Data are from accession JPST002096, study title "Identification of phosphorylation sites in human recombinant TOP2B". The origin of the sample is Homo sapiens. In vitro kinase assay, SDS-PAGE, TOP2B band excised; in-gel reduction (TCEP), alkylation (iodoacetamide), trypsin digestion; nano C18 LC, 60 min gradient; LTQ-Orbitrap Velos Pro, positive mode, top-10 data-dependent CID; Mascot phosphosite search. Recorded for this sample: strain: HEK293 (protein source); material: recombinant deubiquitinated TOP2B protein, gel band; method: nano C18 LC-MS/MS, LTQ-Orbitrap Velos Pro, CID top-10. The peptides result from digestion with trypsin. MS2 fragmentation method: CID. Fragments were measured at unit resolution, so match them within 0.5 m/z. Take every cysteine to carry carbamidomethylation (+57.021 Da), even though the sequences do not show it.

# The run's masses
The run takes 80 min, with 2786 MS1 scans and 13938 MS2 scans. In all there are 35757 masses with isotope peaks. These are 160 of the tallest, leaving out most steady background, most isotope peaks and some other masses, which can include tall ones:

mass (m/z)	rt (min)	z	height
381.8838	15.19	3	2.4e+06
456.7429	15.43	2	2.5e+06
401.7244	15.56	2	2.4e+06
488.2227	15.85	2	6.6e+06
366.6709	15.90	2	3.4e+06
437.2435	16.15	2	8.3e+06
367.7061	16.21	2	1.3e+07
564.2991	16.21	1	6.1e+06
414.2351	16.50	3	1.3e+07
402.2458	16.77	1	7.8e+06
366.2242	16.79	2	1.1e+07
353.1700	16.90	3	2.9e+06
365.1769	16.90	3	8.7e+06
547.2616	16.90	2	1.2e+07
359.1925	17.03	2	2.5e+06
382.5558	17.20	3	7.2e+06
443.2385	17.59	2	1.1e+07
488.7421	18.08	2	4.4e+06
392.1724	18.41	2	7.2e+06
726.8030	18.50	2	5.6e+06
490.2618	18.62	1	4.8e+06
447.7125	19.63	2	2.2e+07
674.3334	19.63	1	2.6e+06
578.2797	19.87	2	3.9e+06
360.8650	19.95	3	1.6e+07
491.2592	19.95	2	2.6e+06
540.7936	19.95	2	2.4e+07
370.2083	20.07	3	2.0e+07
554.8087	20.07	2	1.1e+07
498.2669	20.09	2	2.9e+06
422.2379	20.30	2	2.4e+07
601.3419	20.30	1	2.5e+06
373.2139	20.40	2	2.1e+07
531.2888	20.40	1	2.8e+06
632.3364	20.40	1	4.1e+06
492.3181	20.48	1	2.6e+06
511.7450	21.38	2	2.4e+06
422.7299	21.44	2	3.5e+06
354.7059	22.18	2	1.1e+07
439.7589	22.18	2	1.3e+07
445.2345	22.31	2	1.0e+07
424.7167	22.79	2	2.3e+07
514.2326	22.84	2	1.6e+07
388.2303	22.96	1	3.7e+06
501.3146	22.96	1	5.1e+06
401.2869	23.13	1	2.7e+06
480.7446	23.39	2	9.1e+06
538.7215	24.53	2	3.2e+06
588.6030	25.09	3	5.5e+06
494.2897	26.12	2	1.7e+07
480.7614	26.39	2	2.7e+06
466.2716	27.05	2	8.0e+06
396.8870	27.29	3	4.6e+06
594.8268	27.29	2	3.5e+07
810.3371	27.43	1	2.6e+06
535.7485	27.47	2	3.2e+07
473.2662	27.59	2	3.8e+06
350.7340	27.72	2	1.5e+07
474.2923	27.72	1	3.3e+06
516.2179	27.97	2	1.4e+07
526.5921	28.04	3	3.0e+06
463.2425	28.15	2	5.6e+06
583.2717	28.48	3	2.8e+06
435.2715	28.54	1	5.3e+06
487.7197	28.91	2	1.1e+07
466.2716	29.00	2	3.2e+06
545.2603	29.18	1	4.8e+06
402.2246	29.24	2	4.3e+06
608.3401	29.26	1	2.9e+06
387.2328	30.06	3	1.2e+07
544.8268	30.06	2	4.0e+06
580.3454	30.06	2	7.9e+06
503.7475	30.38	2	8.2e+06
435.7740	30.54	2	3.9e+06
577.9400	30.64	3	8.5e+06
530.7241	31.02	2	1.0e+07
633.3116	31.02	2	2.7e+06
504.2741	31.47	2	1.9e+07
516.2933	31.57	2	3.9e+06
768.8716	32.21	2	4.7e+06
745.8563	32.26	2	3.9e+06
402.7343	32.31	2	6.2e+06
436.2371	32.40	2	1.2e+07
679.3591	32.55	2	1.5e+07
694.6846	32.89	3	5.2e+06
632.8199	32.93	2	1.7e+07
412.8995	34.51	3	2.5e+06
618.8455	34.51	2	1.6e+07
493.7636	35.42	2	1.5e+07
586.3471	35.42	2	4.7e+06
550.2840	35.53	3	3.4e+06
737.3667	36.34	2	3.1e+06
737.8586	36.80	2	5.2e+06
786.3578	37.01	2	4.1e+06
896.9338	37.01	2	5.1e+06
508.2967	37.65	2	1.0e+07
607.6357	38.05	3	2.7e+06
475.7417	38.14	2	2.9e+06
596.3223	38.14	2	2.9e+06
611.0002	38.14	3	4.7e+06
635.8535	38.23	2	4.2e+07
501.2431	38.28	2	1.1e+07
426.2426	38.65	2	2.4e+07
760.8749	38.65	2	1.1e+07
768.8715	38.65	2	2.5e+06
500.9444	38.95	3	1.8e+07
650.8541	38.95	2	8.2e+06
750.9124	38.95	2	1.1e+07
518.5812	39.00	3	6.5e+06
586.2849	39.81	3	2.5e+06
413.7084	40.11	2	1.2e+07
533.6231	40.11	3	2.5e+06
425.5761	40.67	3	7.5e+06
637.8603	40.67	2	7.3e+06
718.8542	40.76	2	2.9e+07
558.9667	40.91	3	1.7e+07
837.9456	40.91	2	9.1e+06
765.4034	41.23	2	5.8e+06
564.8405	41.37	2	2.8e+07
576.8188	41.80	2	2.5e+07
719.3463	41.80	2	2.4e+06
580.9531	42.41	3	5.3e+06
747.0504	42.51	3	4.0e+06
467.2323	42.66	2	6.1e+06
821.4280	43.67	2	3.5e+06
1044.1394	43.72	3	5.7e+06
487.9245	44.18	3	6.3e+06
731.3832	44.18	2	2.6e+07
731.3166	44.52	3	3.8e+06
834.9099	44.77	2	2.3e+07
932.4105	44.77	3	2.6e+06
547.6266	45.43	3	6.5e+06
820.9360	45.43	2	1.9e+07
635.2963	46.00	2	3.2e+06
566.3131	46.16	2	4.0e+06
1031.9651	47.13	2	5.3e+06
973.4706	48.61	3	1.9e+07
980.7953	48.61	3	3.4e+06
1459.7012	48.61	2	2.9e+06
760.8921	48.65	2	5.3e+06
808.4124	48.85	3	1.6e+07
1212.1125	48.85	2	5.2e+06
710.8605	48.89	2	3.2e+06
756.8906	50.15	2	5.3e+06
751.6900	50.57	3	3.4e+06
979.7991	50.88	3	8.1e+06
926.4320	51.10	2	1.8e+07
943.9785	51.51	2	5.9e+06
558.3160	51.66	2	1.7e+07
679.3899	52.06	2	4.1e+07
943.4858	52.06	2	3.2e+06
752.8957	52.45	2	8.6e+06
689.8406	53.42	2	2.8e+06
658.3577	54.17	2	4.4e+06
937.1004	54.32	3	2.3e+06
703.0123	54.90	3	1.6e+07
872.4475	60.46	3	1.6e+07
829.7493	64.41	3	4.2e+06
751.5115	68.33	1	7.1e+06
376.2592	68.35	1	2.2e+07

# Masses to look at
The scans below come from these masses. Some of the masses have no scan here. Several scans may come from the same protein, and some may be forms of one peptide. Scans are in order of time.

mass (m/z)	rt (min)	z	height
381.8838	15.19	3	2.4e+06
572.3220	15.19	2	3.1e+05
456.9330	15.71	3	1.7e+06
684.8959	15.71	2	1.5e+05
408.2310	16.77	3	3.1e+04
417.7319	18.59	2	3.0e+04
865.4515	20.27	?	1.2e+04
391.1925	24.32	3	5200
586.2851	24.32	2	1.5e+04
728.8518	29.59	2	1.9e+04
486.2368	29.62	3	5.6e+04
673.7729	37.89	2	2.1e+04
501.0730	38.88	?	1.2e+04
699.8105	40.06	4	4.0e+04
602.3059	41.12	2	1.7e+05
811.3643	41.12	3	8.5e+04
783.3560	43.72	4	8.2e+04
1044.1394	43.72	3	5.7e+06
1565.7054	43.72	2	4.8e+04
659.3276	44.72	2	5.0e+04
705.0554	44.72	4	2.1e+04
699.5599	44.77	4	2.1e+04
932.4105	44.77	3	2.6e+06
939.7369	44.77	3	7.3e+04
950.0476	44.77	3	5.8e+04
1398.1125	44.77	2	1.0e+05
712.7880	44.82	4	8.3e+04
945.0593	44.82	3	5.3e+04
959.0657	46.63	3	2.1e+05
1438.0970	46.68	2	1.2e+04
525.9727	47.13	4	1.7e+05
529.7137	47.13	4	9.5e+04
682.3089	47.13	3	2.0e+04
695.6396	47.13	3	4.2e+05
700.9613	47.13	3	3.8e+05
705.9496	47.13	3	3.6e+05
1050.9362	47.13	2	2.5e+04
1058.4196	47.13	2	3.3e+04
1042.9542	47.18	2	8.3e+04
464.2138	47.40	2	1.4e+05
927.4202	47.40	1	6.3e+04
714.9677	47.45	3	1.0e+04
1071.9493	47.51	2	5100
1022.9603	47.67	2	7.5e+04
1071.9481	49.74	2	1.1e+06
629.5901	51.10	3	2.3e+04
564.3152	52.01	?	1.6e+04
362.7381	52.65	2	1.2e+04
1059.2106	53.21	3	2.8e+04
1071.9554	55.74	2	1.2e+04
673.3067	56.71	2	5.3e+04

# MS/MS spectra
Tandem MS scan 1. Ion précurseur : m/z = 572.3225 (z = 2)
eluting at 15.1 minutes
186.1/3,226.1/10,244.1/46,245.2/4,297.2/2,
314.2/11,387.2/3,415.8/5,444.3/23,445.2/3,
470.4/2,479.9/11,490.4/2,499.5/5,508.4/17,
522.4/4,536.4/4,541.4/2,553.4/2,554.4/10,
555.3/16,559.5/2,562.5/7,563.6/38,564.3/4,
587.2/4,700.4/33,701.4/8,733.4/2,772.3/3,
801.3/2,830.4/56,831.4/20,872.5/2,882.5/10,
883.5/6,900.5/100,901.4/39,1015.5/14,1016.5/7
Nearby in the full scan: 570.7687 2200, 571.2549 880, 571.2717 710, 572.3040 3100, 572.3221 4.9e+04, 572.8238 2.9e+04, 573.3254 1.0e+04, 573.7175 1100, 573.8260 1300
Ranked matches: {"KGKPSSDTVPK": "confident"}
Source protein: DNA topoisomerase 2-beta (TOP2B, Q02880)
Labelled peaks: 900.5: b9 | 830.4: y8 | 244.1: y2 | 901.4: b9 iso1 | 563.6: p-18^2 | 700.4: b7 | 444.3: y4 | 831.4: y8 iso1 | 508.4: y10^2 | 1015.5: y10 | 479.9: y9^2 | 314.2: b3 | 226.1: y2-18 | 882.5: b9-18 | 701.4: b7 iso1 | 1016.5: y10 iso1 | 415.8: y8^2 | 186.1: b2 | 445.2: y4 iso1 | 801.3: b8 | 733.4: y7 | 872.5: a9 | 297.2: b3-17 | 541.4: y5-18

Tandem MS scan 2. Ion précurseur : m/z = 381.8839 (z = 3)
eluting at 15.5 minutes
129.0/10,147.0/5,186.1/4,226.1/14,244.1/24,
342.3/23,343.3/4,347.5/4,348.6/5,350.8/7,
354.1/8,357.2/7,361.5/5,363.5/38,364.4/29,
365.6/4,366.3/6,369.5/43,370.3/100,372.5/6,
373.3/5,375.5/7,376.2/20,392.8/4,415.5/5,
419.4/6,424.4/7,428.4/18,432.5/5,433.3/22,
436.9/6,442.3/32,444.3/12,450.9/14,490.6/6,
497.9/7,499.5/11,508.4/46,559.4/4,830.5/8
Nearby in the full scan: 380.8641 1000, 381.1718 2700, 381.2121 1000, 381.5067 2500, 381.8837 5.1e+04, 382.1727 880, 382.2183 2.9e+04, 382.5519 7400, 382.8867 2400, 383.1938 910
The same neutral mass as scan 1, in a different charge state and at about the same time. The peaks in common include scan 1's b2, y2, y4, y8 and y10^2.
Ranked matches: {"KGKPSSDTVPK": "confident"}
Source protein: DNA topoisomerase 2-beta (TOP2B, Q02880)
Labelled peaks: 508.4: y10^2 | 244.1: y2 | 376.2: p-18^3 | 450.9: b9^2 | 226.1: y2-18 | 444.3: y4 | 499.5: b10^2 or y10-18^2 | 129.0: y1-18 | 830.5: y8 | 350.8: b7^2 | 147.0: y1 | 559.4: y5 | 186.1: b2

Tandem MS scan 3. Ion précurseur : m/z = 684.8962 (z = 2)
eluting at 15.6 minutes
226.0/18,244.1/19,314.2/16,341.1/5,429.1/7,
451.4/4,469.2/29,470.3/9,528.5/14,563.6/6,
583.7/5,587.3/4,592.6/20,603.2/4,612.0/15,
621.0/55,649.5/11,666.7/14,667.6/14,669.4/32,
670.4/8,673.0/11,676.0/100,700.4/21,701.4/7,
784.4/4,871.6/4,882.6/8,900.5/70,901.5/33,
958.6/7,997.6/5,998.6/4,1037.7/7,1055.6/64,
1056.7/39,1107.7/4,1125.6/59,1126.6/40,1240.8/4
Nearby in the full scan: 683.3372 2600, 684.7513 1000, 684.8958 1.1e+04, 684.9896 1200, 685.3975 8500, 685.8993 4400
Relative to scan 1, the neutral mass is about 225.15 Da heavier. Recurring here: scan 1's b3, b7, b9 and y2. Moved by the same mass, divided by the ion's charge: that scan's y4 to 669.4 (y6 here), y7 to 958.6 (y9 here), y8 to 1055.6 (y10 here), y8^2 to 528.5 (y10^2 here), y9^2 to 592.6 (y11^2 here).
Ranked matches: {"KGKPSSDTVPKPK": "confident"}
Source protein: DNA topoisomerase 2-beta (TOP2B, Q02880)
Labelled peaks: 676.0: p-18^2 | 900.5: b9 | 1055.6: y10 | 1125.6: b11 | 621.0: y12^2 | 1126.6: b11 iso1 | 1056.7: y10 iso1 | 901.5: b9 iso1 | 669.4: y6 | 469.2: y4 | 700.4: b7 | 592.6: y11^2 | 244.1: y2 | 314.2: b3 | 612.0: b12^2 or y12-18^2 | 528.5: y10^2 | 470.3: y4 iso1 | 670.4: y6 iso1 | 882.6: b9-18 | 1037.7: y10-18 | 701.4: b7 iso1 | 958.6: y9 | 997.6: b10 | 1107.7: b11-18 | 451.4: y4-18 | 1240.8: y12 | 871.6: y8 | 998.6: b10 iso1

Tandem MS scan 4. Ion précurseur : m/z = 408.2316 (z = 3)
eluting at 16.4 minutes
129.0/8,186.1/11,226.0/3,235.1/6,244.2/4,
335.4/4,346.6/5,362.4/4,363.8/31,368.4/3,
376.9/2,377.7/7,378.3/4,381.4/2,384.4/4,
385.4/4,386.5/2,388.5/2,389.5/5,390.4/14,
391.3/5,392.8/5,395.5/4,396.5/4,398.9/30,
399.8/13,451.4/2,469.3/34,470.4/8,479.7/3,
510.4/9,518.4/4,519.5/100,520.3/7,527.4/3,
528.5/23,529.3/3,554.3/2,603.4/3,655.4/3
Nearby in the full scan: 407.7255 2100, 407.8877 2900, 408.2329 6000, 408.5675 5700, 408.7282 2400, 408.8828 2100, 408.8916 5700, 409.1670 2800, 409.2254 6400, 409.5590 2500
Ranked matches: {"GKPSS[Dehydrated]DTVPKPK": "doubtful", "GKPS[Dehydrated]SDTVPKPK": "doubtful", "GKPSSD[Dehydrated]TVPKPK": "doubtful"}
The doubt is over which residue is modified.
Source protein: DNA topoisomerase 2-beta (TOP2B, Q02880)
Labelled peaks for the first candidate: 519.5: y10^2 | 469.3: y4 | 186.1: b2 | 510.4: y10-18^2 | 129.0: y1-18 | 470.4: y4 iso1 | 377.7: b8^2 | 392.8: y7^2 | 335.4: y6^2 | 244.2: y2 | 655.4: b7 | 554.3: b6

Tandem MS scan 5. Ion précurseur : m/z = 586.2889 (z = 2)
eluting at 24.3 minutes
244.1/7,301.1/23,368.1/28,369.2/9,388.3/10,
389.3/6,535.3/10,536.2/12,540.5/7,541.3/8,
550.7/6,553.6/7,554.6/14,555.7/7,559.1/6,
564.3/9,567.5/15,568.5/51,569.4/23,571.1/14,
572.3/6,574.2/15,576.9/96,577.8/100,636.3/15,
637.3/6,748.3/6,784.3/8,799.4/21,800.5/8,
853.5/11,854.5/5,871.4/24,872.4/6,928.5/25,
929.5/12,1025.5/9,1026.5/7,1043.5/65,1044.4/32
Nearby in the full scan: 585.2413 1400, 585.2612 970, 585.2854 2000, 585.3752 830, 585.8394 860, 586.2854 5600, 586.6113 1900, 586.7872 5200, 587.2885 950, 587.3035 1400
Ranked matches: {"KDEYTFSPGK": "confident"}
Source protein: DNA topoisomerase 2-beta (TOP2B, Q02880)
Labelled peaks: 576.9: p-18^2 | 1043.5: y9 | 1044.4: y9 iso1 | 928.5: y8 | 871.4: b7 | 301.1: y3 | 799.4: y7 | 636.3: y6 | 929.5: y8 iso1 | 536.2: b4 | 853.5: b7-18 | 535.3: y5 | 388.3: y4 | 1025.5: b9 | 784.3: b6 | 800.5: y7 iso1 | 244.1: b2 | 872.4: b7 iso1 | 637.3: b5

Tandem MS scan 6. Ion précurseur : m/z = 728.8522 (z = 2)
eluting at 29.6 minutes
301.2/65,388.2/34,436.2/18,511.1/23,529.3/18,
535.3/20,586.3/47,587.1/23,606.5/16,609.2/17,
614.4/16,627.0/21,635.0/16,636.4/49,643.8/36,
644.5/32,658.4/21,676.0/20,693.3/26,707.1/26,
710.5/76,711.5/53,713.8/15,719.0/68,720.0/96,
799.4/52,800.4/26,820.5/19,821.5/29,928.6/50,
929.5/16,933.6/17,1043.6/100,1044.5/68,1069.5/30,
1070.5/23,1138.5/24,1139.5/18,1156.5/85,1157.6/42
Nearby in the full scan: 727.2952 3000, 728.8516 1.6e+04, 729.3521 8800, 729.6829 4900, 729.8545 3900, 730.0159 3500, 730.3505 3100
Relative to scan 5, the neutral mass is about 285.13 Da heavier. Recurring here: scan 5's y3, y4, y5, y6, y7, y8 and y9. Moved by the same mass: scan 5's b2 to 529.3 (b5 here), b4 to 821.5 (b7 here), b6 to 1069.5 (b9 here), b7 to 1156.5 (b10 here).
Ranked matches: {"GLDKDEYTFSPGK": "confident"}
Source protein: DNA topoisomerase 2-beta (TOP2B, Q02880)
Labelled peaks: 1043.6: y9 | 720.0: p-18^2 | 1156.5: b10 | 1044.5: y9 iso1 | 301.2: y3 | 799.4: y7 | 928.6: y8 | 636.4: y6 | 586.3: y10^2 | 1157.6: b10 iso1 | 643.8: y11^2 | 388.2: y4 | 1069.5: b9 | 821.5: b7 | 800.4: y7 iso1 | 1138.5: b10-18 | 1070.5: b9 iso1 | 511.1: b5-18 | 658.4: b6 | 535.3: y5 | 529.3: b5 | 635.0: y11-18^2 | 929.5: y8 iso1

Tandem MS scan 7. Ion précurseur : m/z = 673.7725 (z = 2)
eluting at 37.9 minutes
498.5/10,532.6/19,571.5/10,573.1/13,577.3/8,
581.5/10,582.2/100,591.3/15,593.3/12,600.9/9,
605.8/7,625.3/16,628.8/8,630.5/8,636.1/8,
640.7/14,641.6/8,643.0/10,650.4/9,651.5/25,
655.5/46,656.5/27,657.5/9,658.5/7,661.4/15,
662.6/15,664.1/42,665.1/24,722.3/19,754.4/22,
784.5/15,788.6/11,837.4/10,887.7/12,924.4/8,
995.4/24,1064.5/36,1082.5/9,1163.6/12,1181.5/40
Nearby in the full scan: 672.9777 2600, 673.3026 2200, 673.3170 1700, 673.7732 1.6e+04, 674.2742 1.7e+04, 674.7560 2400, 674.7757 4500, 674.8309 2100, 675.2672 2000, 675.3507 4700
Ranked matches: {"FDSNEEDSASVF": "confident"}
Source protein: DNA topoisomerase 2-beta (TOP2B, Q02880)
Labelled peaks: 1181.5: b11 | 1064.5: b10-18 | 995.4: b9 | 754.4: y7 | 722.3: b6 | 625.3: y6 | 1163.6: b11-18 | 593.3: b5 | 837.4: b7 | 1082.5: b10 | 924.4: b8

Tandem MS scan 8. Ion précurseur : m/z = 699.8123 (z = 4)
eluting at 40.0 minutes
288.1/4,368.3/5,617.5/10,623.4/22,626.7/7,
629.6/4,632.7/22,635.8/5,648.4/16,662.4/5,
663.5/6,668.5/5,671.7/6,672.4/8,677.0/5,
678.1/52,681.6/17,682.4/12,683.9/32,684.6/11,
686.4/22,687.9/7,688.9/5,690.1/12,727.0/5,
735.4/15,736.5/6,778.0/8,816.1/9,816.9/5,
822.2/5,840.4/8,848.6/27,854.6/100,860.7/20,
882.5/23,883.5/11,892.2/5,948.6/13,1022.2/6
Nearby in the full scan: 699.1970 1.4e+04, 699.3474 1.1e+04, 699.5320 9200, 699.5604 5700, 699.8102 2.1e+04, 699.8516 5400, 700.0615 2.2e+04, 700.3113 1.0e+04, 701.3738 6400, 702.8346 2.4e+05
Ranked matches: {"SEDDSAKFDSNEEDSASVFSPSFGLK selected as M+1": "fairly confident"}
Source protein: DNA topoisomerase 2-beta (TOP2B, Q02880)
Labelled peaks: 854.6: y24-18^3 | 848.6: y16-18^2 | 882.5: y8 | 860.7: y24^3 | 648.4: y6 | 735.4: y7 | 948.6: b18-18^2 | 883.5: y8 iso1 | 736.5: y7 iso1 | 671.7: y13^2 | 368.3: y7^2 | 822.2: y23^3 | 662.4: y13-18^2 | 727.0: y14-18^2

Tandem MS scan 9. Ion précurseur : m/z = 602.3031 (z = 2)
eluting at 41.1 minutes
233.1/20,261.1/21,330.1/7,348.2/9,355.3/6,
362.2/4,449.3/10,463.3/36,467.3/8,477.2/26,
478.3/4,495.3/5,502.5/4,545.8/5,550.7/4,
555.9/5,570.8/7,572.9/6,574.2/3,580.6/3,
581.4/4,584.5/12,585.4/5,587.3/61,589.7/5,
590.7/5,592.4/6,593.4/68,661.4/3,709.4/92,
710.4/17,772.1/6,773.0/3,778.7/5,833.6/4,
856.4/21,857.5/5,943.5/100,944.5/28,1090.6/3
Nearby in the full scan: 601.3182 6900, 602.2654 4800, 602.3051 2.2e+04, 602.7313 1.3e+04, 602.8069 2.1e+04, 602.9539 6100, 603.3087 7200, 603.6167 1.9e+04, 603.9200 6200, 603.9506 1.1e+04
Ranked matches: {"LFSFPSYSQK": "confident"}
Source protein: DNA topoisomerase 2-beta (TOP2B, Q02880)
Labelled peaks: 943.5: y8 | 709.4: y6 | 593.4: p-18^2 | 463.3: y8-18^2 | 944.5: y8 iso1 | 477.2: b4-18 | 856.4: y7 | 261.1: b2 | 233.1: a2 | 710.4: y6 iso1 | 348.2: b3 | 467.3: a4 | 330.1: b3-18 | 592.4: b5 | 355.3: y6^2 | 545.8: y9^2 | 495.3: b4 | 857.5: y7 iso1 | 362.2: y3 | 661.4: b6-18 | 1090.6: y9

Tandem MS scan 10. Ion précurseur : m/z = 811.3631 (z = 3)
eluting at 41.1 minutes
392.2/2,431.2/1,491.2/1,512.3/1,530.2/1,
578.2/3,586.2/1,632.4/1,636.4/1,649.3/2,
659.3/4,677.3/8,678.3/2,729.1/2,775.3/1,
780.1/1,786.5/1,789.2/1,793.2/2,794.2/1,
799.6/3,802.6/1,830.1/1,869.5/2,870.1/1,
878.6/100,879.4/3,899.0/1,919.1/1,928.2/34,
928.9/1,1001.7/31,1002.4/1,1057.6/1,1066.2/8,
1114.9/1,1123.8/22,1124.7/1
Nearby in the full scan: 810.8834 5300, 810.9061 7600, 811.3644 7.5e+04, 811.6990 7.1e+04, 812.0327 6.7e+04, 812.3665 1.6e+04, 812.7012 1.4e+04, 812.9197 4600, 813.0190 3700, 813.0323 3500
Ranked matches: {"GEDEFVPSDGLDKDEYTFSPGK": "confident"}
Source protein: DNA topoisomerase 2-beta (TOP2B, Q02880)
Labelled peaks: 878.6: y16^2 | 928.2: y17^2 | 1001.7: y18^2 | 1123.8: y20^2 | 677.3: b6 | 1066.2: y19^2 | 659.3: b6-18 | 799.6: y7 | 578.2: b5 | 729.1: y13^2 | 678.3: b6 iso1

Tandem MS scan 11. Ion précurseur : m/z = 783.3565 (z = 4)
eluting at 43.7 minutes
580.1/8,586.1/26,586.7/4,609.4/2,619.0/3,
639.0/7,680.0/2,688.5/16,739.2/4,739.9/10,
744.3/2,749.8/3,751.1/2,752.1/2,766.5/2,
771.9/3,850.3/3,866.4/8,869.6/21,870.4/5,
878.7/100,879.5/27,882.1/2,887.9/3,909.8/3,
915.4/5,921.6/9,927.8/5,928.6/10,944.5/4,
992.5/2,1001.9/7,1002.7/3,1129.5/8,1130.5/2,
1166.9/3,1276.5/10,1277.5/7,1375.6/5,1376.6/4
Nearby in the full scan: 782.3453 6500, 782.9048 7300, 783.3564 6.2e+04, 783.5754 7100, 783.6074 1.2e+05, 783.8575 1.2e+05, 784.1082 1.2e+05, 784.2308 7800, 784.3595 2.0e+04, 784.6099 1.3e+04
Relative to scan 10, the neutral mass is about 698.33 Da heavier. Shared peaks include scan 10's y16^2. Moved by the same mass: that scan's b5 to 1276.5 (b12 here), b6 to 1375.6 (b13 here).
Ranked matches: {"ASPITNDGEDEFVPSDGLDKDEYTFSPGK": "fairly confident"}
Source protein: DNA topoisomerase 2-beta (TOP2B, Q02880)
Labelled peaks: 878.7: y16^2 | 586.1: y16^3 or y10^2 | 869.6: y16-18^2 | 688.5: b13^2 | 1276.5: b12 | 928.6: y8 | 921.6: y25^3 | 580.1: y16-18^3 | 866.4: b17^2 | 1129.5: b11 | 1277.5: b12 iso1 | 1375.6: b13 | 1376.6: b13 iso1 | 1130.5: b11 iso1

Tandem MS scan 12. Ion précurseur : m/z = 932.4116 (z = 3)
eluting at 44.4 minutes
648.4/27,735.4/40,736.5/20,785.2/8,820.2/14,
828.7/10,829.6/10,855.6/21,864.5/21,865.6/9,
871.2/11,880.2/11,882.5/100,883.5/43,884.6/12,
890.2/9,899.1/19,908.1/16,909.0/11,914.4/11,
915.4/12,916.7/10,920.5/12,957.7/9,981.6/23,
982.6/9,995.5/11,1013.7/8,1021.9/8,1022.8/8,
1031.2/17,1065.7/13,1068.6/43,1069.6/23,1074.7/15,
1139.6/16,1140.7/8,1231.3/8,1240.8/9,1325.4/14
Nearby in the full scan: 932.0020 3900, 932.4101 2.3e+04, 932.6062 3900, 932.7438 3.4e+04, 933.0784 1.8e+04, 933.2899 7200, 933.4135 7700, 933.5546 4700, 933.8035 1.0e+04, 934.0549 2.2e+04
Ranked matches: {"SEDDSAKFDSNEEDSASVFSPSFGLK": "fairly confident"}
Source protein: DNA topoisomerase 2-beta (TOP2B, Q02880)
Labelled peaks: 882.5: y8 | 883.5: y8 iso1 | 1068.6: y10 | 735.4: y7 | 648.4: y6 | 981.6: y9 | 1069.6: y10 iso1 | 855.6: b16-18^2 | 864.5: b16^2 or y8-18 | 736.5: y7 iso1 | 899.1: b17-18^2 | 1031.2: b19^2 | 1139.6: y11 | 908.1: b17^2 | 1074.7: b20^2 | 1325.4: b25^2 or b12 | 1065.7: b20-18^2 | 880.2: b8 | 995.5: b9 | 828.7: b15^2 | 982.6: y9 iso1 | 1231.3: b23-18^2 | 1140.7: y11 iso1 | 785.2: b14^2 | 1021.9: b19-18^2

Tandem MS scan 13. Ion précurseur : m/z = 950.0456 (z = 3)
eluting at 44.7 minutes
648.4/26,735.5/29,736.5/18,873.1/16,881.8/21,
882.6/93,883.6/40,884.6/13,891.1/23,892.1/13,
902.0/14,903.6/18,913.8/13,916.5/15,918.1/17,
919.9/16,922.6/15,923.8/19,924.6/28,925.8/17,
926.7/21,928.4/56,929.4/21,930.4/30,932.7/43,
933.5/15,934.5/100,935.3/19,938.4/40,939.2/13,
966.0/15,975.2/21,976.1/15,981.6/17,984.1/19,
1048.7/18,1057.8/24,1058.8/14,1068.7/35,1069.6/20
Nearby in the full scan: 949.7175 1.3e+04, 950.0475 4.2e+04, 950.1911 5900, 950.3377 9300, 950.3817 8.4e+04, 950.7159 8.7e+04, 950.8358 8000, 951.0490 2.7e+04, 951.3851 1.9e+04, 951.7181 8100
Ranked matches: {"SEDDSAKFDSNEEDSASVFSPSFGLK and an iron(III) ion in place of three protons (+52.911 Da), position not fixed by the fragments": "tentative"}
Source protein: DNA topoisomerase 2-beta (TOP2B, Q02880), if the peptide is right
Labelled peaks: 934.5: b17^2 | 882.6: y8 | 883.6: y8 iso1 | 1068.7: y10 | 735.5: y7 | 648.4: y6 | 891.1: b16^2 | 1069.6: y10 iso1 | 984.1: b18^2 | 736.5: y7 iso1 | 981.6: y9

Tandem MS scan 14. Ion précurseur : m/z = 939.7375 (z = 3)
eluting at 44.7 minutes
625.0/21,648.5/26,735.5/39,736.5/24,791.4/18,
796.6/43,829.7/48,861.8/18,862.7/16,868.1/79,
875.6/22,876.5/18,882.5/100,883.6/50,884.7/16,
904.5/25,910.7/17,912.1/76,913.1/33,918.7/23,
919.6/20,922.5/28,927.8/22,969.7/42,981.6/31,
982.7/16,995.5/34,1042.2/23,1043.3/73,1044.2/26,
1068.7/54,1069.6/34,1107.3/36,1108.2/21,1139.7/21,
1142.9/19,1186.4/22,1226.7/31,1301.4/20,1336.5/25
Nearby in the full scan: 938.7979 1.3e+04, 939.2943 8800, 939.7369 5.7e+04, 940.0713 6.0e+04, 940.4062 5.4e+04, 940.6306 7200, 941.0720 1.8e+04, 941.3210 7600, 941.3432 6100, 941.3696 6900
Relative to scan 12, this peptide measures about 21.98 Da heavier. Shared peaks include scan 12's b9, y6, y7, y8, y9, y10 and y11. Shifted by that mass, divided by the ion's charge: that scan's b14^2 to 796.6, b19^2 to 1042.2.
Ranked matches: {"SEDDSAKFDSNEEDSASVFSPSFGLK with a sodium ion in place of a proton (+21.982 Da); the site is not settled": "fairly confident"}
Source protein: DNA topoisomerase 2-beta (TOP2B, Q02880)
Labelled peaks: 882.5: y8 | 868.1: y24^3 | 912.1: y17^2 | 1043.3: y19^2 | 1068.7: y10 | 883.6: y8 iso1 | 829.7: y23^3 | 796.6: b14^2 | 969.7: y18^2 | 735.5: y7 | 1107.3: y20^2 | 1069.6: y10 iso1 | 995.5: b9 | 1226.7: y12 | 981.6: y9 | 648.5: y6 | 1336.5: b25^2 | 736.5: y7 iso1 | 1042.2: b19^2 | 1186.4: y22^2 | 875.6: b16^2 | 1139.7: y11 | 1301.4: y24^2 | 1142.9: y21^2 | 791.4: y22^3 | 982.7: y9 iso1

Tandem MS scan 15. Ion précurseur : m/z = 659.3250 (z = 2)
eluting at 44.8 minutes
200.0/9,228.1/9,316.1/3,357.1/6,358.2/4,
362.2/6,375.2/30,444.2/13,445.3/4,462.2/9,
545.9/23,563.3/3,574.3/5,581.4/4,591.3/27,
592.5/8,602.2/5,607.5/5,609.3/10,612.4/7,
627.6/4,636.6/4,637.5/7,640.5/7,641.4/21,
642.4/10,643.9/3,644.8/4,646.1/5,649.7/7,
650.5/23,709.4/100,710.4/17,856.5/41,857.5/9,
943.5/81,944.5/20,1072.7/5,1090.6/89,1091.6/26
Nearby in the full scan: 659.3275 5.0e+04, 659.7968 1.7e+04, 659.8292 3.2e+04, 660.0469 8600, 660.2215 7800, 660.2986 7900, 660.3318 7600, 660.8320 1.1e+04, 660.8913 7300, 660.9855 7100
Compared with scan 9, the neutral mass is about 114.04 Da heavier. The peaks in common include scan 9's y3, y6, y7, y8, y9 and y9^2. Moved by the same mass: scan 9's b2 to 375.2 (b3 here), b3 to 462.2 (b4 here), b4 to 609.3 (b5 here).
Ranked matches: {"NLFSFPSYSQK": "confident"}
Source protein: DNA topoisomerase 2-beta (TOP2B, Q02880)
Labelled peaks: 709.4: y6 | 1090.6: y9 | 943.5: y8 | 856.5: y7 | 375.2: b3 | 591.3: b5-18 | 1091.6: y9 iso1 | 545.9: y9^2 | 650.5: p-18^2 | 944.5: y8 iso1 | 710.4: y6 iso1 | 444.2: b4-18 | 609.3: b5 | 462.2: b4 | 228.1: b2 | 857.5: y7 iso1 | 612.4: y5 | 357.1: b3-18 | 362.2: y3 | 1072.7: y9-18 | 581.4: a5

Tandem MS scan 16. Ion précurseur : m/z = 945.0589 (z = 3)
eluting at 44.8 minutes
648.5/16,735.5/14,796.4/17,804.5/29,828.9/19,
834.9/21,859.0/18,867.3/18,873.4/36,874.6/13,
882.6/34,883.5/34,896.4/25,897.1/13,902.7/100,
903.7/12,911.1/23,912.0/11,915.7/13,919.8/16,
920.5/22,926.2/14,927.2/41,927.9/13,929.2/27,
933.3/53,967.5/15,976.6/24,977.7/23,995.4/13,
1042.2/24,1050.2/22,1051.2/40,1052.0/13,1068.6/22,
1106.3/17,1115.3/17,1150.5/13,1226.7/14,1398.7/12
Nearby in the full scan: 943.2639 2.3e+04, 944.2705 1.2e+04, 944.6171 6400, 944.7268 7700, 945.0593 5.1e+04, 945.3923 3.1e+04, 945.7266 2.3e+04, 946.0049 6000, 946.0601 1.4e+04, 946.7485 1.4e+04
Ranked matches: no confident match

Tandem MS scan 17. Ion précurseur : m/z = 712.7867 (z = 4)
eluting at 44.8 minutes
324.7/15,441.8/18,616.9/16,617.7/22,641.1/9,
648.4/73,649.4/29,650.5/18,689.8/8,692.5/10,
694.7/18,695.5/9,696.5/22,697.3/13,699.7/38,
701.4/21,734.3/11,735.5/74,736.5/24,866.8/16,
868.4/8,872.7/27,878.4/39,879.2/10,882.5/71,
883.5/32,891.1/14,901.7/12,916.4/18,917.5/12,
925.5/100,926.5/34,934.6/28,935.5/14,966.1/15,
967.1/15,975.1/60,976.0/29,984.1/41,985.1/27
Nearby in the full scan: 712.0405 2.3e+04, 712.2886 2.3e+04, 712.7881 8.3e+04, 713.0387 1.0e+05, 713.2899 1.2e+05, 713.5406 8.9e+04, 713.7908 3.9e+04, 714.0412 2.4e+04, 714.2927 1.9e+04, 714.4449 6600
Ranked matches: {"SEDDSAKFDSNEEDSASVFSPSFGLK, carrying an iron(III) ion in place of three protons (+52.911 Da) at an undetermined site": "tentative"}
Source protein: DNA topoisomerase 2-beta (TOP2B, Q02880), if the peptide is right
Labelled peaks: 925.5: b17-18^2 | 735.5: y7 | 648.4: y6 | 882.5: y8 | 975.1: b18-18^2 | 984.1: b18^2 | 878.4: y24^3 | 883.5: y8 iso1 | 649.4: y6 iso1 | 934.6: b17^2 | 736.5: y7 iso1 | 441.8: y8^2 | 324.7: y6^2 | 891.1: b16^2 | 689.8: b12^2

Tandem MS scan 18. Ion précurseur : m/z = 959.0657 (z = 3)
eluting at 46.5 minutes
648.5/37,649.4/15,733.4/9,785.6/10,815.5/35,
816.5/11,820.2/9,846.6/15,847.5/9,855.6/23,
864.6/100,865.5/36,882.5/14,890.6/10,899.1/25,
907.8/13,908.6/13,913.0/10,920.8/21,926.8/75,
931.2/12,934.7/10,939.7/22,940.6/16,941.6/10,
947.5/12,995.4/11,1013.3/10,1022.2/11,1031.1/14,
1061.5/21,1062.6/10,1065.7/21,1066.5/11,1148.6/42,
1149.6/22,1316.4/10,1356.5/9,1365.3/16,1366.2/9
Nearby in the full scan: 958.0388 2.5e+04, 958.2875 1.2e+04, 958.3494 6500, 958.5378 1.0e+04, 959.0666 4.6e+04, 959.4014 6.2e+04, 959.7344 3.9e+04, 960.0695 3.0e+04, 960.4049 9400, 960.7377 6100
Against scan 12, the neutral mass is about 79.96 Da heavier. Shared peaks include that scan's b9, b14^2, b17^2, b19^2 and y6. Moved by the same mass: that scan's y7 to 815.5, y9 to 1061.5, y10 to 1148.6.
Ranked matches: {"SEDDSAKFDSNEEDSASVFS[Phospho]PSFGLK": "fairly confident"}
Source protein: DNA topoisomerase 2-beta (TOP2B, Q02880)
Labelled peaks: 864.6: b16^2 or y8-98 | 926.8: p-98^3 | 1148.6: y10 | 648.5: y6 | 815.5: y7 | 899.1: b17-18^2 | 855.6: b16-18^2 | 1149.6: y10 iso1 | 1065.7: b20-98^2 | 1061.5: y9 | 1365.3: b25^2 | 649.4: y6 iso1 | 1031.1: b19^2 | 907.8: b17^2 | 995.4: b9 | 816.5: y7 iso1 | 1022.2: b19-18^2 | 785.6: b14^2 | 1062.6: y9 iso1 | 1316.4: b25-98^2 | 733.4: b7

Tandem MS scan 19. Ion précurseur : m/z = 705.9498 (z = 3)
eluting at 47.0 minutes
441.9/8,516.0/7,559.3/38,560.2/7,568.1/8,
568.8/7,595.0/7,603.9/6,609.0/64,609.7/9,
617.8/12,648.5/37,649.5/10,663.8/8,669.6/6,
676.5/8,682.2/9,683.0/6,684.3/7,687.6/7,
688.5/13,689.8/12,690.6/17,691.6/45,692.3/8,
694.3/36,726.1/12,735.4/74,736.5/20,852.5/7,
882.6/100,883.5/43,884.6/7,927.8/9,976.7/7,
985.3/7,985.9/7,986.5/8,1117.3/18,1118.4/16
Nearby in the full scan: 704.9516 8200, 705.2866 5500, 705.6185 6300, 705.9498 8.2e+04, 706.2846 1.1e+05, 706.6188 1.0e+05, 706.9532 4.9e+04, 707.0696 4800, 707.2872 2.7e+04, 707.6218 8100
Ranked matches: {"FDSNEEDSASVFSPSFGLK + an iron(III) ion in place of three protons (+52.911 Da) (site open)": "tentative"}
Source protein: DNA topoisomerase 2-beta (TOP2B, Q02880), if the peptide is right
Labelled peaks: 882.6: y8 | 735.4: y7 | 609.0: b11-18^2 | 691.6: b12^2 | 883.5: y8 iso1 | 559.3: b10-18^2 | 648.5: y6 | 736.5: y7 iso1 | 1117.3: b10-18 | 1118.4: b10-18 iso1 | 617.8: b11^2 | 726.1: b13-18^2 | 649.5: y6 iso1 | 682.2: b12-18^2 | 927.8: y17^2 | 568.1: b10^2 | 441.9: y8^2

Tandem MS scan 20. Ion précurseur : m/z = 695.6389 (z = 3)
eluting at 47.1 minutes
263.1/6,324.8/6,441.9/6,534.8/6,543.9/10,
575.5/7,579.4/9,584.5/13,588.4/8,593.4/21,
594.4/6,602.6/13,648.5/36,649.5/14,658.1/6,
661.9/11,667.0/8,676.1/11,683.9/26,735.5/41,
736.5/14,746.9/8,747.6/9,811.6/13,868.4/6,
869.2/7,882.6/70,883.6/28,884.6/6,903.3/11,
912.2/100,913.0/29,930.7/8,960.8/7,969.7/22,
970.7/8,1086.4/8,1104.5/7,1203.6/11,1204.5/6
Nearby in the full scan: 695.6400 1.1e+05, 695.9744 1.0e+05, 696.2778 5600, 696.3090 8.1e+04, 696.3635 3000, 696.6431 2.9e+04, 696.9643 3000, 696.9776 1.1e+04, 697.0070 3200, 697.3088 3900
Against scan 14, the neutral mass is about 732.30 Da lighter. Recurring here: scan 14's y6, y7, y8, y17^2 and y18^2. Shifted by that mass, divided by the ion's charge: scan 14's b9 to 263.1 (b2 here), b19^2 to 676.1 (b12^2 here).
Ranked matches: {"FDSNEEDSASVFSPSFGLK and a sodium ion in place of a proton (+21.982 Da), position not fixed by the fragments": "fairly confident"}
Source protein: DNA topoisomerase 2-beta (TOP2B, Q02880)
Labelled peaks: 912.2: y17^2 | 882.6: y8 | 735.5: y7 | 648.5: y6 | 883.6: y8 iso1 | 969.7: y18^2 | 593.4: b11-18^2 or b5 | 736.5: y7 iso1 | 649.5: y6 iso1 | 602.6: b11^2 | 811.6: y15^2 or b15^2 | 1203.6: b11 | 676.1: b12^2 | 543.9: b10-18^2 | 667.0: b12-18^2 | 1086.4: b10-18 | 746.9: y14^2 | 1104.5: b10 | 441.9: y8^2 | 534.8: y10^2 | 868.4: y16^2 | 263.1: b2 | 1204.5: b11 iso1 | 324.8: y6^2

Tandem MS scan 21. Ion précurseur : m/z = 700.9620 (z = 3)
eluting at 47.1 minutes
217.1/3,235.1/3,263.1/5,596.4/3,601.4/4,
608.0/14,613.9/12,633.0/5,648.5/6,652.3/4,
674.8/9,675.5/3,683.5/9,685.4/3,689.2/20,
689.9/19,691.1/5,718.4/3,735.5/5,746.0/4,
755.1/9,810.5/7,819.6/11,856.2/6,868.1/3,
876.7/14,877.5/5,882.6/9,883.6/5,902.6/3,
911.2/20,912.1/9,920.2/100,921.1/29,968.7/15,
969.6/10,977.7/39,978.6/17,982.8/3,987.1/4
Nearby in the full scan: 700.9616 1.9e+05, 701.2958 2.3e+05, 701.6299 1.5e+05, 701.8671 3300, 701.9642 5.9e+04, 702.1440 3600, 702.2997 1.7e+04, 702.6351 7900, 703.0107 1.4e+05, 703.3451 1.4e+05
Relative to scan 20, this peptide measures about 15.97 Da heavier. Recurring here: that scan's b2, y6, y7 and y8. Shifted by that mass, divided by the ion's charge: scan 20's y14^2 to 755.1, y16^2 to 876.7, y17^2 to 920.2, y18^2 to 977.7.
Ranked matches: {"FDSNEEDSASVFSPSFGLK plus a calcium ion in place of two protons (+37.947 Da), site not determined": "fairly confident"}
Source protein: DNA topoisomerase 2-beta (TOP2B, Q02880)
Labelled peaks: 920.2: y17^2 | 977.7: y18^2 | 911.2: y17-18^2 | 876.7: y16^2 | 613.9: y12^2 | 819.6: y15^2 or b15^2 | 755.1: y14^2 | 674.8: b12-18^2 | 882.6: y8 | 648.5: y6 | 735.5: y7 | 263.1: b2 | 883.6: y8 iso1 | 601.4: b11-18^2 | 746.0: y14-18^2 | 235.1: a2

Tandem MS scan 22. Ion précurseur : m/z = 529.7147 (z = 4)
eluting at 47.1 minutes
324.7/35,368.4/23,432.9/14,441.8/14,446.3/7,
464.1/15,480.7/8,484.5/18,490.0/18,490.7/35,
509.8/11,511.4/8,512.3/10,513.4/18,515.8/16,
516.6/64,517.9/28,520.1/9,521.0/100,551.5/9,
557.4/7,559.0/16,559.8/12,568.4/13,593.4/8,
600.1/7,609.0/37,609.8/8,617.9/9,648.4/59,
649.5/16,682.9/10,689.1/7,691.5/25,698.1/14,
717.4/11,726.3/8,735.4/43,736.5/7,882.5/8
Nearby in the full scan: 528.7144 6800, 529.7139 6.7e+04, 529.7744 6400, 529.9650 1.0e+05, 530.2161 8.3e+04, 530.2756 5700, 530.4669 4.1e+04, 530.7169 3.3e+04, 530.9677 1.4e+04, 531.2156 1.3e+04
Ranked matches: {"FDSNEEDSASVFSPSFGLK, carrying an iron(III) ion in place of three protons (+52.911 Da) at an undetermined site": "tentative"}
Source protein: DNA topoisomerase 2-beta (TOP2B, Q02880), if the peptide is right
Labelled peaks: 648.4: y6 | 735.4: y7 | 609.0: b11-18^2 | 324.7: y6^2 | 691.5: b12^2 | 368.4: y7^2 | 649.5: y6 iso1 | 515.8: b9-18^2 | 464.1: b4 or y4 | 698.1: y13^2 | 441.8: y8^2 | 568.4: b10^2 | 717.4: y7-18 | 617.9: b11^2 | 882.5: y8 | 593.4: b5 | 736.5: y7 iso1

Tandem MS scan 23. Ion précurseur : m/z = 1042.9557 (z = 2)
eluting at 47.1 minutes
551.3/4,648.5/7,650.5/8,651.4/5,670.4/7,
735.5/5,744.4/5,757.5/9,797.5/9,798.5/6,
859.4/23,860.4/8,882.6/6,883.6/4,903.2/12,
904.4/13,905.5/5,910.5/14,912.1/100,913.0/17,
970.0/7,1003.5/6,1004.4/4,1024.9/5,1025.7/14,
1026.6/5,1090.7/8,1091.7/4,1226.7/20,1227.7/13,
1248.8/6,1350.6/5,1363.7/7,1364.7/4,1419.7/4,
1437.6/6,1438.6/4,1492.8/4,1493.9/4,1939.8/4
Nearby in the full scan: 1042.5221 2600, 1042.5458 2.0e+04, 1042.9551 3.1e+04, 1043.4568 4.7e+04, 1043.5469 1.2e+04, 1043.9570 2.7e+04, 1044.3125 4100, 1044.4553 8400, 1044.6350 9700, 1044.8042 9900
Ranked matches: no confident match

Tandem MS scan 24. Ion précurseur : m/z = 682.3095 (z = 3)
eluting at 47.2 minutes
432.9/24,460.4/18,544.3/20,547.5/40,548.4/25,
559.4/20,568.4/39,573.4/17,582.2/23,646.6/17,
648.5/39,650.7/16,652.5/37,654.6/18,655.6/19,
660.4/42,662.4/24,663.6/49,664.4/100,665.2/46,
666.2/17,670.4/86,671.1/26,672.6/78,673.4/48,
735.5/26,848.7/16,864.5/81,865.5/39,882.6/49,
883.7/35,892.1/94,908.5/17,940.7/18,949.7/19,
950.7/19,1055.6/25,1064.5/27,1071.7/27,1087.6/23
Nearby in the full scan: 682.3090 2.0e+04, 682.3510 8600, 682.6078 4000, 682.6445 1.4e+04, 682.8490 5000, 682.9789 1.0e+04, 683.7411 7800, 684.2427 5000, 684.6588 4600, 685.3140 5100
Ranked matches: {"FDSNEED[Dehydrated]SASVFSPSFGLK": "doubtful", "FDSNEEDSAS[Dehydrated]VFSPSFGLK": "doubtful", "FDSNEEDS[Dehydrated]ASVFSPSFGLK": "doubtful", "FDSNE[Dehydrated]EDSASVFSPSFGLK": "doubtful"}
The doubt is over which residue is modified.
Source protein: DNA topoisomerase 2-beta (TOP2B, Q02880), if the peptide is right
Labelled peaks for the first candidate: 892.1: y17^2 | 882.6: y8 | 648.5: y6 | 883.7: y8 iso1 | 1064.5: b10 | 735.5: y7 | 662.4: y13^2 | 582.2: b11^2 | 949.7: y18^2 | 573.4: b11-18^2 | 848.7: y16^2

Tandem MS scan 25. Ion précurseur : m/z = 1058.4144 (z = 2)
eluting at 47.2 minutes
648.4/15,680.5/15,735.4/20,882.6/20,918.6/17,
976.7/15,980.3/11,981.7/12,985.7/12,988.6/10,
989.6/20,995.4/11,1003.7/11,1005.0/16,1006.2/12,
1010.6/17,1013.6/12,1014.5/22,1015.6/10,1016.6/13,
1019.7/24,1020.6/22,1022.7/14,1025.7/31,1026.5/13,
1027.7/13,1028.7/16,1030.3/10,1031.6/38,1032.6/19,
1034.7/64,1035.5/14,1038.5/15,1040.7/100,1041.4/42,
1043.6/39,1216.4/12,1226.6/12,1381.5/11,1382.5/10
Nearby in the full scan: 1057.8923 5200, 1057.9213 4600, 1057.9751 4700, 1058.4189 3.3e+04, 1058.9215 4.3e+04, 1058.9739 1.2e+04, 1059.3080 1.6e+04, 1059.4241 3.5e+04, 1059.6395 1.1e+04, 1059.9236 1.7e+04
Ranked matches: {"FDSNEEDSASVFSPSFGLK + an iron(III) ion in place of three protons (+52.911 Da) (site open)": "tentative"}
Source protein: DNA topoisomerase 2-beta (TOP2B, Q02880), if the peptide is right
Labelled peaks: 735.4: y7 | 882.6: y8 | 648.4: y6 | 1226.6: y12 | 981.7: y9 | 1216.4: b11-18 | 1381.5: b12 | 1382.5: b12 iso1 | 1030.3: b9-18

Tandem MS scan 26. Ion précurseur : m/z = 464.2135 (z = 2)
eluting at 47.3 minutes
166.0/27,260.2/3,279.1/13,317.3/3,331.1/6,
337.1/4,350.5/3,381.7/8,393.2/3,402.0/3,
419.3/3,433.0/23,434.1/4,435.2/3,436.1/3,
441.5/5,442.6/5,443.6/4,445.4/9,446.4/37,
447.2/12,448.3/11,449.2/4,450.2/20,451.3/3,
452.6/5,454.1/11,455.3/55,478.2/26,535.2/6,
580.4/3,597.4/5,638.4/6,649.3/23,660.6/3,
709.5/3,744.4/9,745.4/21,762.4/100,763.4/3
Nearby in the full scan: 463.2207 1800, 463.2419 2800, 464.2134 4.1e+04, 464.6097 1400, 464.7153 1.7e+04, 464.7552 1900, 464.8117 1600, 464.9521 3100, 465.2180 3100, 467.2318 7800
Ranked matches: {"SQDFGNLF": "confident"}
Source protein: DNA topoisomerase 2-beta (TOP2B, Q02880)
Labelled peaks: 762.4: b7 | 455.3: p-18^2 | 166.0: y1 | 478.2: b4 | 649.3: b6 | 745.4: b7-17 | 450.2: y4 | 279.1: y2 | 744.4: b7-18 | 331.1: b3 | 535.2: b5 | 597.4: y5 | 451.3: y4 iso1 | 393.2: y3 | 763.4: b7 iso1

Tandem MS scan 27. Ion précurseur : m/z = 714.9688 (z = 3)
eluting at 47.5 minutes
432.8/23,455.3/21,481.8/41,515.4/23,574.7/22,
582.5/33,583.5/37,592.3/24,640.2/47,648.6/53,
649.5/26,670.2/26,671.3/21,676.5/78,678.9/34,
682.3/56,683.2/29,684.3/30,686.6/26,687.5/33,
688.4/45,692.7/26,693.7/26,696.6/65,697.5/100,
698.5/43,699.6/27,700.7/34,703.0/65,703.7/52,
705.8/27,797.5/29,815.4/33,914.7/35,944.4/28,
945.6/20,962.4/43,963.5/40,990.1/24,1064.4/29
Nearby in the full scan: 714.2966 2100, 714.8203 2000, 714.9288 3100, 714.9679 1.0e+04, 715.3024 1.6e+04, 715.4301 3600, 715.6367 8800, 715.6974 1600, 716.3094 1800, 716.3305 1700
Ranked matches: {"FDSNEEDSASVFS[Phospho]PSFGLK": "fairly confident"}
Source protein: DNA topoisomerase 2-beta (TOP2B, Q02880)
Labelled peaks: 682.3: p-98^3 | 648.6: y6 | 962.4: y8 | 815.4: y7 | 582.5: b11-18^2 | 1064.4: b10-18 | 944.4: y8-18 | 649.5: y6 iso1 | 990.1: b18-18^2 or y18-17^2 | 432.8: y8-98^2 | 574.7: y10^2 | 945.6: y8-18 iso1

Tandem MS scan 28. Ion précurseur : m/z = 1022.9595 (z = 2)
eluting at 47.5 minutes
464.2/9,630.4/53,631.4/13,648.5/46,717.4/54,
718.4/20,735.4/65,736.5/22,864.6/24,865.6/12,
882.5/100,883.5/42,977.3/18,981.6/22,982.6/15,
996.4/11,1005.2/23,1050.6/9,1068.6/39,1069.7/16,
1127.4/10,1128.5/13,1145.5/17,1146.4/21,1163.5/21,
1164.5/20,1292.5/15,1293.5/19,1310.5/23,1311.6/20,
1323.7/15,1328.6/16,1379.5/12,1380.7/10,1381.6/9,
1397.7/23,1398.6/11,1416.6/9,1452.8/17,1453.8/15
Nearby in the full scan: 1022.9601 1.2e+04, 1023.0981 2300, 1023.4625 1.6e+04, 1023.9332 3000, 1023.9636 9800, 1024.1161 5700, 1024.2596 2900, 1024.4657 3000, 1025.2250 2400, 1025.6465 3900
Ranked matches: {"FDSNEED[Dehydrated]SASVFSPSFGLK": "doubtful", "FDSNEEDS[Dehydrated]ASVFSPSFGLK": "doubtful"}
The doubt is over which residue is modified.
Source protein: DNA topoisomerase 2-beta (TOP2B, Q02880), if the peptide is right
Labelled peaks for the first candidate: 882.5: y8 | 735.4: y7 | 630.4: y6-18 | 648.5: y6 | 883.5: y8 iso1 | 1068.6: y10 | 864.6: y8-18 | 1397.7: b13 | 1310.5: b12 | 736.5: y7 iso1 | 981.6: y9 | 1163.5: b11 | 1146.4: b11-17 | 1311.6: b12 iso1 | 1293.5: b12-17 | 977.3: b9 | 1452.8: y14 | 1145.5: b11-18 | 1069.7: y10 iso1 | 982.6: y9 iso1 | 1453.8: y14 iso1 | 1292.5: b12-18 | 1323.7: y13 | 865.6: y8-18 iso1 | 1379.5: b13-18 | 1398.6: b13 iso1 | 1380.7: b13-18 iso1 | 464.2: b4 | 1050.6: y10-18

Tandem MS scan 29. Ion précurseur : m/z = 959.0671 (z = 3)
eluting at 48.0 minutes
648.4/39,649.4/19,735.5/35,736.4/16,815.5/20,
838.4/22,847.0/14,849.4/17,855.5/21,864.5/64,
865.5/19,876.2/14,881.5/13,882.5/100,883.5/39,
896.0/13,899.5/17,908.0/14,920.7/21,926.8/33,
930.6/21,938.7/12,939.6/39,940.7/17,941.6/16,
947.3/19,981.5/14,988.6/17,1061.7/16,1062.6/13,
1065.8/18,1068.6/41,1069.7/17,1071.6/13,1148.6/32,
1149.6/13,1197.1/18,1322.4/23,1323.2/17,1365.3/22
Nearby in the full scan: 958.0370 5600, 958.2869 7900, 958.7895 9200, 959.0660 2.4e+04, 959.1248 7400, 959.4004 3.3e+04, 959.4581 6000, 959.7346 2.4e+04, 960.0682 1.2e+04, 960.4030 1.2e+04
Ranked matches: {"S[Phospho]EDDSAKFDSNEEDSASVFSPSFGLK": "doubtful", "SEDDSAKFDS[Phospho]NEEDSASVFSPSFGLK": "doubtful", "SEDDS[Phospho]AKFDSNEEDSASVFSPSFGLK": "doubtful", "SEDDSAKFDSNEEDS[Phospho]ASVFSPSFGLK": "doubtful"}
The doubt is over which residue is modified.
Source protein: DNA topoisomerase 2-beta (TOP2B, Q02880), if the peptide is right
Labelled peaks for the first candidate: 882.5: y8 | 1068.6: y10 | 648.4: y6 | 883.5: y8 iso1 | 735.5: y7 | 926.8: p-98^3 | 1365.3: b25^2 | 855.5: b16-98^2 | 649.4: y6 iso1 | 1065.8: b20-98^2 | 988.6: b18-18^2 | 1069.7: y10 iso1 | 736.4: y7 iso1 | 981.5: y9

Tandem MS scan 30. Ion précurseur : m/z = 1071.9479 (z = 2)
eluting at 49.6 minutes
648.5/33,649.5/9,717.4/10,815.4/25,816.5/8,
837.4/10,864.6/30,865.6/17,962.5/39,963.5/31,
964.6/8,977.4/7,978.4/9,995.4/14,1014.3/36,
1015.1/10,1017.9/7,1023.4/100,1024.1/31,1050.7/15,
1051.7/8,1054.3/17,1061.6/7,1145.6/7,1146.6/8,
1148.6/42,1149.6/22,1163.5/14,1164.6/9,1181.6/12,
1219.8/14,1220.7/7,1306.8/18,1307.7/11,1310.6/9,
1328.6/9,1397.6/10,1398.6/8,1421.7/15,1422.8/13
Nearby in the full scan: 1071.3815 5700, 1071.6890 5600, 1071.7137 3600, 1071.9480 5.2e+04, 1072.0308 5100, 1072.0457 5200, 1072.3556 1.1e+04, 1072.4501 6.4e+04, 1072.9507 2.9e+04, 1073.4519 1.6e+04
The same neutral mass as scan 27, in a different charge state, but 2 min later. Recurring here: scan 27's y6, y7 and y8.
Ranked matches: {"FDSNEEDSASVFS[Phospho]PSFGLK": "leaning", "FDSNEEDSASVFSPS[Phospho]FGLK": "doubtful"}
The doubt is over which residue is modified.
Source protein: DNA topoisomerase 2-beta (TOP2B, Q02880)
Labelled peaks for the first candidate: 1023.4: p-98^2 | 1148.6: y10 | 962.5: y8 | 648.5: y6 | 864.6: y8-98 | 815.4: y7 | 1149.6: y10 iso1 | 1306.8: y12 | 865.6: y8-98 iso1 | 1050.7: y10-98 | 1421.7: y13 | 1219.8: y11 | 995.4: b9 | 1163.5: b11-18 | 1422.8: y13 iso1 | 1181.6: b11 | 1307.7: y12 iso1 | 1397.6: b13-98 | 717.4: y7-98 | 837.4: b7 | 1328.6: b12 | 978.4: b9-17 | 1310.6: b12-18 | 649.5: y6 iso1 | 1398.6: b13-98 iso1 | 1051.7: y10-98 iso1 | 816.5: y7 iso1 | 977.4: b9-18 | 1061.6: y9 | 1220.7: y11 iso1

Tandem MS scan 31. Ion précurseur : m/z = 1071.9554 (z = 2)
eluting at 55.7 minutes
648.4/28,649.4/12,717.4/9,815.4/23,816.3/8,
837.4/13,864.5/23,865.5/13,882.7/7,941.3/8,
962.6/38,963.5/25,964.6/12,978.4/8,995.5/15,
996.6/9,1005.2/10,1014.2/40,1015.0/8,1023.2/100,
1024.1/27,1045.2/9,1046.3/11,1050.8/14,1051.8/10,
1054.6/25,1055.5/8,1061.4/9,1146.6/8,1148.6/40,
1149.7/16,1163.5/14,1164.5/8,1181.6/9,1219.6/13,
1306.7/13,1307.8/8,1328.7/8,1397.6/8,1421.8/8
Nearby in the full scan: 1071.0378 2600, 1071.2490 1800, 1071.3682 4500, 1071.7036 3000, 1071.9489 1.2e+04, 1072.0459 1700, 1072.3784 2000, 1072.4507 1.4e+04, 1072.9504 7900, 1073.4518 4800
Same neutral mass as scan 27, at another charge, but 8 min later. Shared peaks include scan 27's y6, y7 and y8.
Ranked matches: {"FDSNEEDSASVFS[Phospho]PSFGLK": "fairly confident"}
Source protein: DNA topoisomerase 2-beta (TOP2B, Q02880)
Labelled peaks: 1023.2: p-98^2 | 1148.6: y10 | 962.6: y8 | 648.4: y6 | 864.5: y8-98 | 815.4: y7 | 1149.7: y10 iso1 | 995.5: b9 | 1050.8: y10-98 | 1163.5: b11-18 | 1306.7: y12 | 865.5: y8-98 iso1 | 837.4: b7 | 1219.6: y11 | 649.4: y6 iso1 | 1051.8: y10-98 iso1 | 1181.6: b11 | 996.6: b9 iso1 | 717.4: y7-98 | 1397.6: b13-98 | 1328.7: b12 | 1421.8: y13 | 1307.8: y12 iso1 | 816.3: y7 iso1 | 941.3: y17^2 | 978.4: b9-17

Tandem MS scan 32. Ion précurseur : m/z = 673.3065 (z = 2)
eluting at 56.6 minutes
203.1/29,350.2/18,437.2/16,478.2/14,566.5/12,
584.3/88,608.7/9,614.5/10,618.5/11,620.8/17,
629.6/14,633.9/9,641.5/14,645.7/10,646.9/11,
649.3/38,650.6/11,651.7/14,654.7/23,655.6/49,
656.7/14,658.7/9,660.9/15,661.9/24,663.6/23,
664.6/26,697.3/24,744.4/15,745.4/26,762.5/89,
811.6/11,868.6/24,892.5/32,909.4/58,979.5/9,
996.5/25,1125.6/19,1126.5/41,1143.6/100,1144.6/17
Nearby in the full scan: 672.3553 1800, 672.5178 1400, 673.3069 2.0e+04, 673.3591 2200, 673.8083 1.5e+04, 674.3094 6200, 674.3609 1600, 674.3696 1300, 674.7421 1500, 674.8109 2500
Against scan 26, this peptide measures about 418.19 Da heavier. Recurring here: scan 26's b4, b6 and b7. Shifted by that mass: scan 26's y1 to 584.3 (y5 here), y2 to 697.3 (y6 here), y4 to 868.6 (y8 here).
Ranked matches: {"SQDFGNLFSFPS": "confident"}
Source protein: DNA topoisomerase 2-beta (TOP2B, Q02880)
Labelled peaks: 1143.6: b10 | 762.5: b7 | 584.3: y5 | 909.4: b8 | 1126.5: b10-17 | 649.3: b6 | 203.1: y2 | 664.6: p-18^2 | 745.4: b7-17 | 996.5: b9 | 697.3: y6 | 868.6: y8 | 1125.6: b10-18 | 350.2: y3 | 1144.6: b10 iso1 | 437.2: y4 | 744.4: b7-18 | 478.2: b4 | 979.5: b9-17

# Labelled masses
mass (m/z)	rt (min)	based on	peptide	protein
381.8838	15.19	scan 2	KGKPSSDTVPK	TOP2B
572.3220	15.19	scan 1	KGKPSSDTVPK	TOP2B
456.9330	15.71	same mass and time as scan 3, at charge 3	KGKPSSDTVPKPK	TOP2B
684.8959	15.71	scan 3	KGKPSSDTVPKPK	TOP2B
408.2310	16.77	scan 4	GKPSS[Dehydrated]DTVPKPK (site uncertain)	TOP2B
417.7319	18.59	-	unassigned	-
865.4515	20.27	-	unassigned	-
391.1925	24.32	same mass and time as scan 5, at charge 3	KDEYTFSPGK	TOP2B
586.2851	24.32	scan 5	KDEYTFSPGK	TOP2B
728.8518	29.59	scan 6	GLDKDEYTFSPGK	TOP2B
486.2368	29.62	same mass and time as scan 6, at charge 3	GLDKDEYTFSPGK	TOP2B
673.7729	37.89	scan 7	FDSNEEDSASVF	TOP2B
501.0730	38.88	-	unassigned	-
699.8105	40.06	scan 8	SEDDSAKFDSNEEDSASVFSPSFGLK selected as M+1	TOP2B
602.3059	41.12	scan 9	LFSFPSYSQK	TOP2B
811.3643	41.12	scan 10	GEDEFVPSDGLDKDEYTFSPGK	TOP2B
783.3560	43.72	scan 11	ASPITNDGEDEFVPSDGLDKDEYTFSPGK	TOP2B
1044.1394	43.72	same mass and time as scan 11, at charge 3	ASPITNDGEDEFVPSDGLDKDEYTFSPGK	TOP2B
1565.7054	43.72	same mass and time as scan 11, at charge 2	ASPITNDGEDEFVPSDGLDKDEYTFSPGK	TOP2B
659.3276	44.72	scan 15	NLFSFPSYSQK	TOP2B
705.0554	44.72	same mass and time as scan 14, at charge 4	SEDDSAKFDSNEEDSASVFSPSFGLK, carrying a sodium ion in place of a proton (+21.982 Da) at an undetermined site	TOP2B
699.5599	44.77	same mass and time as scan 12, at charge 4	SEDDSAKFDSNEEDSASVFSPSFGLK	TOP2B
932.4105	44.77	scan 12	SEDDSAKFDSNEEDSASVFSPSFGLK	TOP2B
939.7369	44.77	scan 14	SEDDSAKFDSNEEDSASVFSPSFGLK plus a sodium ion in place of a proton (+21.982 Da), site not determined	TOP2B
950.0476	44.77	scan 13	SEDDSAKFDSNEEDSASVFSPSFGLK plus an iron(III) ion in place of three protons (+52.911 Da), site not determined (only a guess)	TOP2B, if the peptide is right
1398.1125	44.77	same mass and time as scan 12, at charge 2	SEDDSAKFDSNEEDSASVFSPSFGLK	TOP2B
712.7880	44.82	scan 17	SEDDSAKFDSNEEDSASVFSPSFGLK + an iron(III) ion in place of three protons (+52.911 Da) (site open) (only a guess)	TOP2B, if the peptide is right
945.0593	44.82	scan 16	unassigned	-
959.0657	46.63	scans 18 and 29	SEDDSAKFDSNEEDSASVFS[Phospho]PSFGLK	TOP2B
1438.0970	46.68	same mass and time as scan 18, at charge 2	SEDDSAKFDSNEEDSASVFS[Phospho]PSFGLK	TOP2B
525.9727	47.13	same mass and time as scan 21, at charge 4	FDSNEEDSASVFSPSFGLK and a calcium ion in place of two protons (+37.947 Da), position not fixed by the fragments	TOP2B
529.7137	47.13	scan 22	FDSNEEDSASVFSPSFGLK and an iron(III) ion in place of three protons (+52.911 Da), position not fixed by the fragments (only a guess)	TOP2B, if the peptide is right
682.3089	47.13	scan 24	FDSNEED[Dehydrated]SASVFSPSFGLK (only a guess)	TOP2B, if the peptide is right
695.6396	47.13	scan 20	FDSNEEDSASVFSPSFGLK, carrying a sodium ion in place of a proton (+21.982 Da) at an undetermined site	TOP2B
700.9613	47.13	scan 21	FDSNEEDSASVFSPSFGLK and a calcium ion in place of two protons (+37.947 Da), position not fixed by the fragments	TOP2B
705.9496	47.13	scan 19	FDSNEEDSASVFSPSFGLK plus an iron(III) ion in place of three protons (+52.911 Da), site not determined (only a guess)	TOP2B, if the peptide is right
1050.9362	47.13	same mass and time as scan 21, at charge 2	FDSNEEDSASVFSPSFGLK and a calcium ion in place of two protons (+37.947 Da), position not fixed by the fragments	TOP2B
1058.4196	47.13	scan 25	FDSNEEDSASVFSPSFGLK, carrying an iron(III) ion in place of three protons (+52.911 Da) at an undetermined site (only a guess)	TOP2B, if the peptide is right
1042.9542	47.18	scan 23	unassigned	-
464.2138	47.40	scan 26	SQDFGNLF	TOP2B
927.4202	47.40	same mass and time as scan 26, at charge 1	SQDFGNLF	TOP2B
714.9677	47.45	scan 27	FDSNEEDSASVFS[Phospho]PSFGLK	TOP2B
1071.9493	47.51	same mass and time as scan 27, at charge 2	FDSNEEDSASVFS[Phospho]PSFGLK	TOP2B
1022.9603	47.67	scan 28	FDSNEED[Dehydrated]SASVFSPSFGLK (only a guess)	TOP2B, if the peptide is right
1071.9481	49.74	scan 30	FDSNEEDSASVFS[Phospho]PSFGLK (site uncertain)	TOP2B
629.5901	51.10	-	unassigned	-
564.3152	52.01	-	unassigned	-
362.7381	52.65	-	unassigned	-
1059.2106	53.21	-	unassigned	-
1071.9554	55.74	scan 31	FDSNEEDSASVFS[Phospho]PSFGLK	TOP2B
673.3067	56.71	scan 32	SQDFGNLFSFPS	TOP2B

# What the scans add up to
- Scans 1, 2, 3, 4, 5, 6, 7, 8, 9, 10, 11, 12, 14, 15, 18, 20, 21, 26, 27, 30, 31 and 32: 14 peptides of DNA topoisomerase 2-beta (TOP2B, Q02880). These scans cover residues 1399-1427, 1441-1482 and 1496-1508 of its 1626 residues. Scans 13, 17, 19, 22, 24, 25, 28 and 29 may belong here too.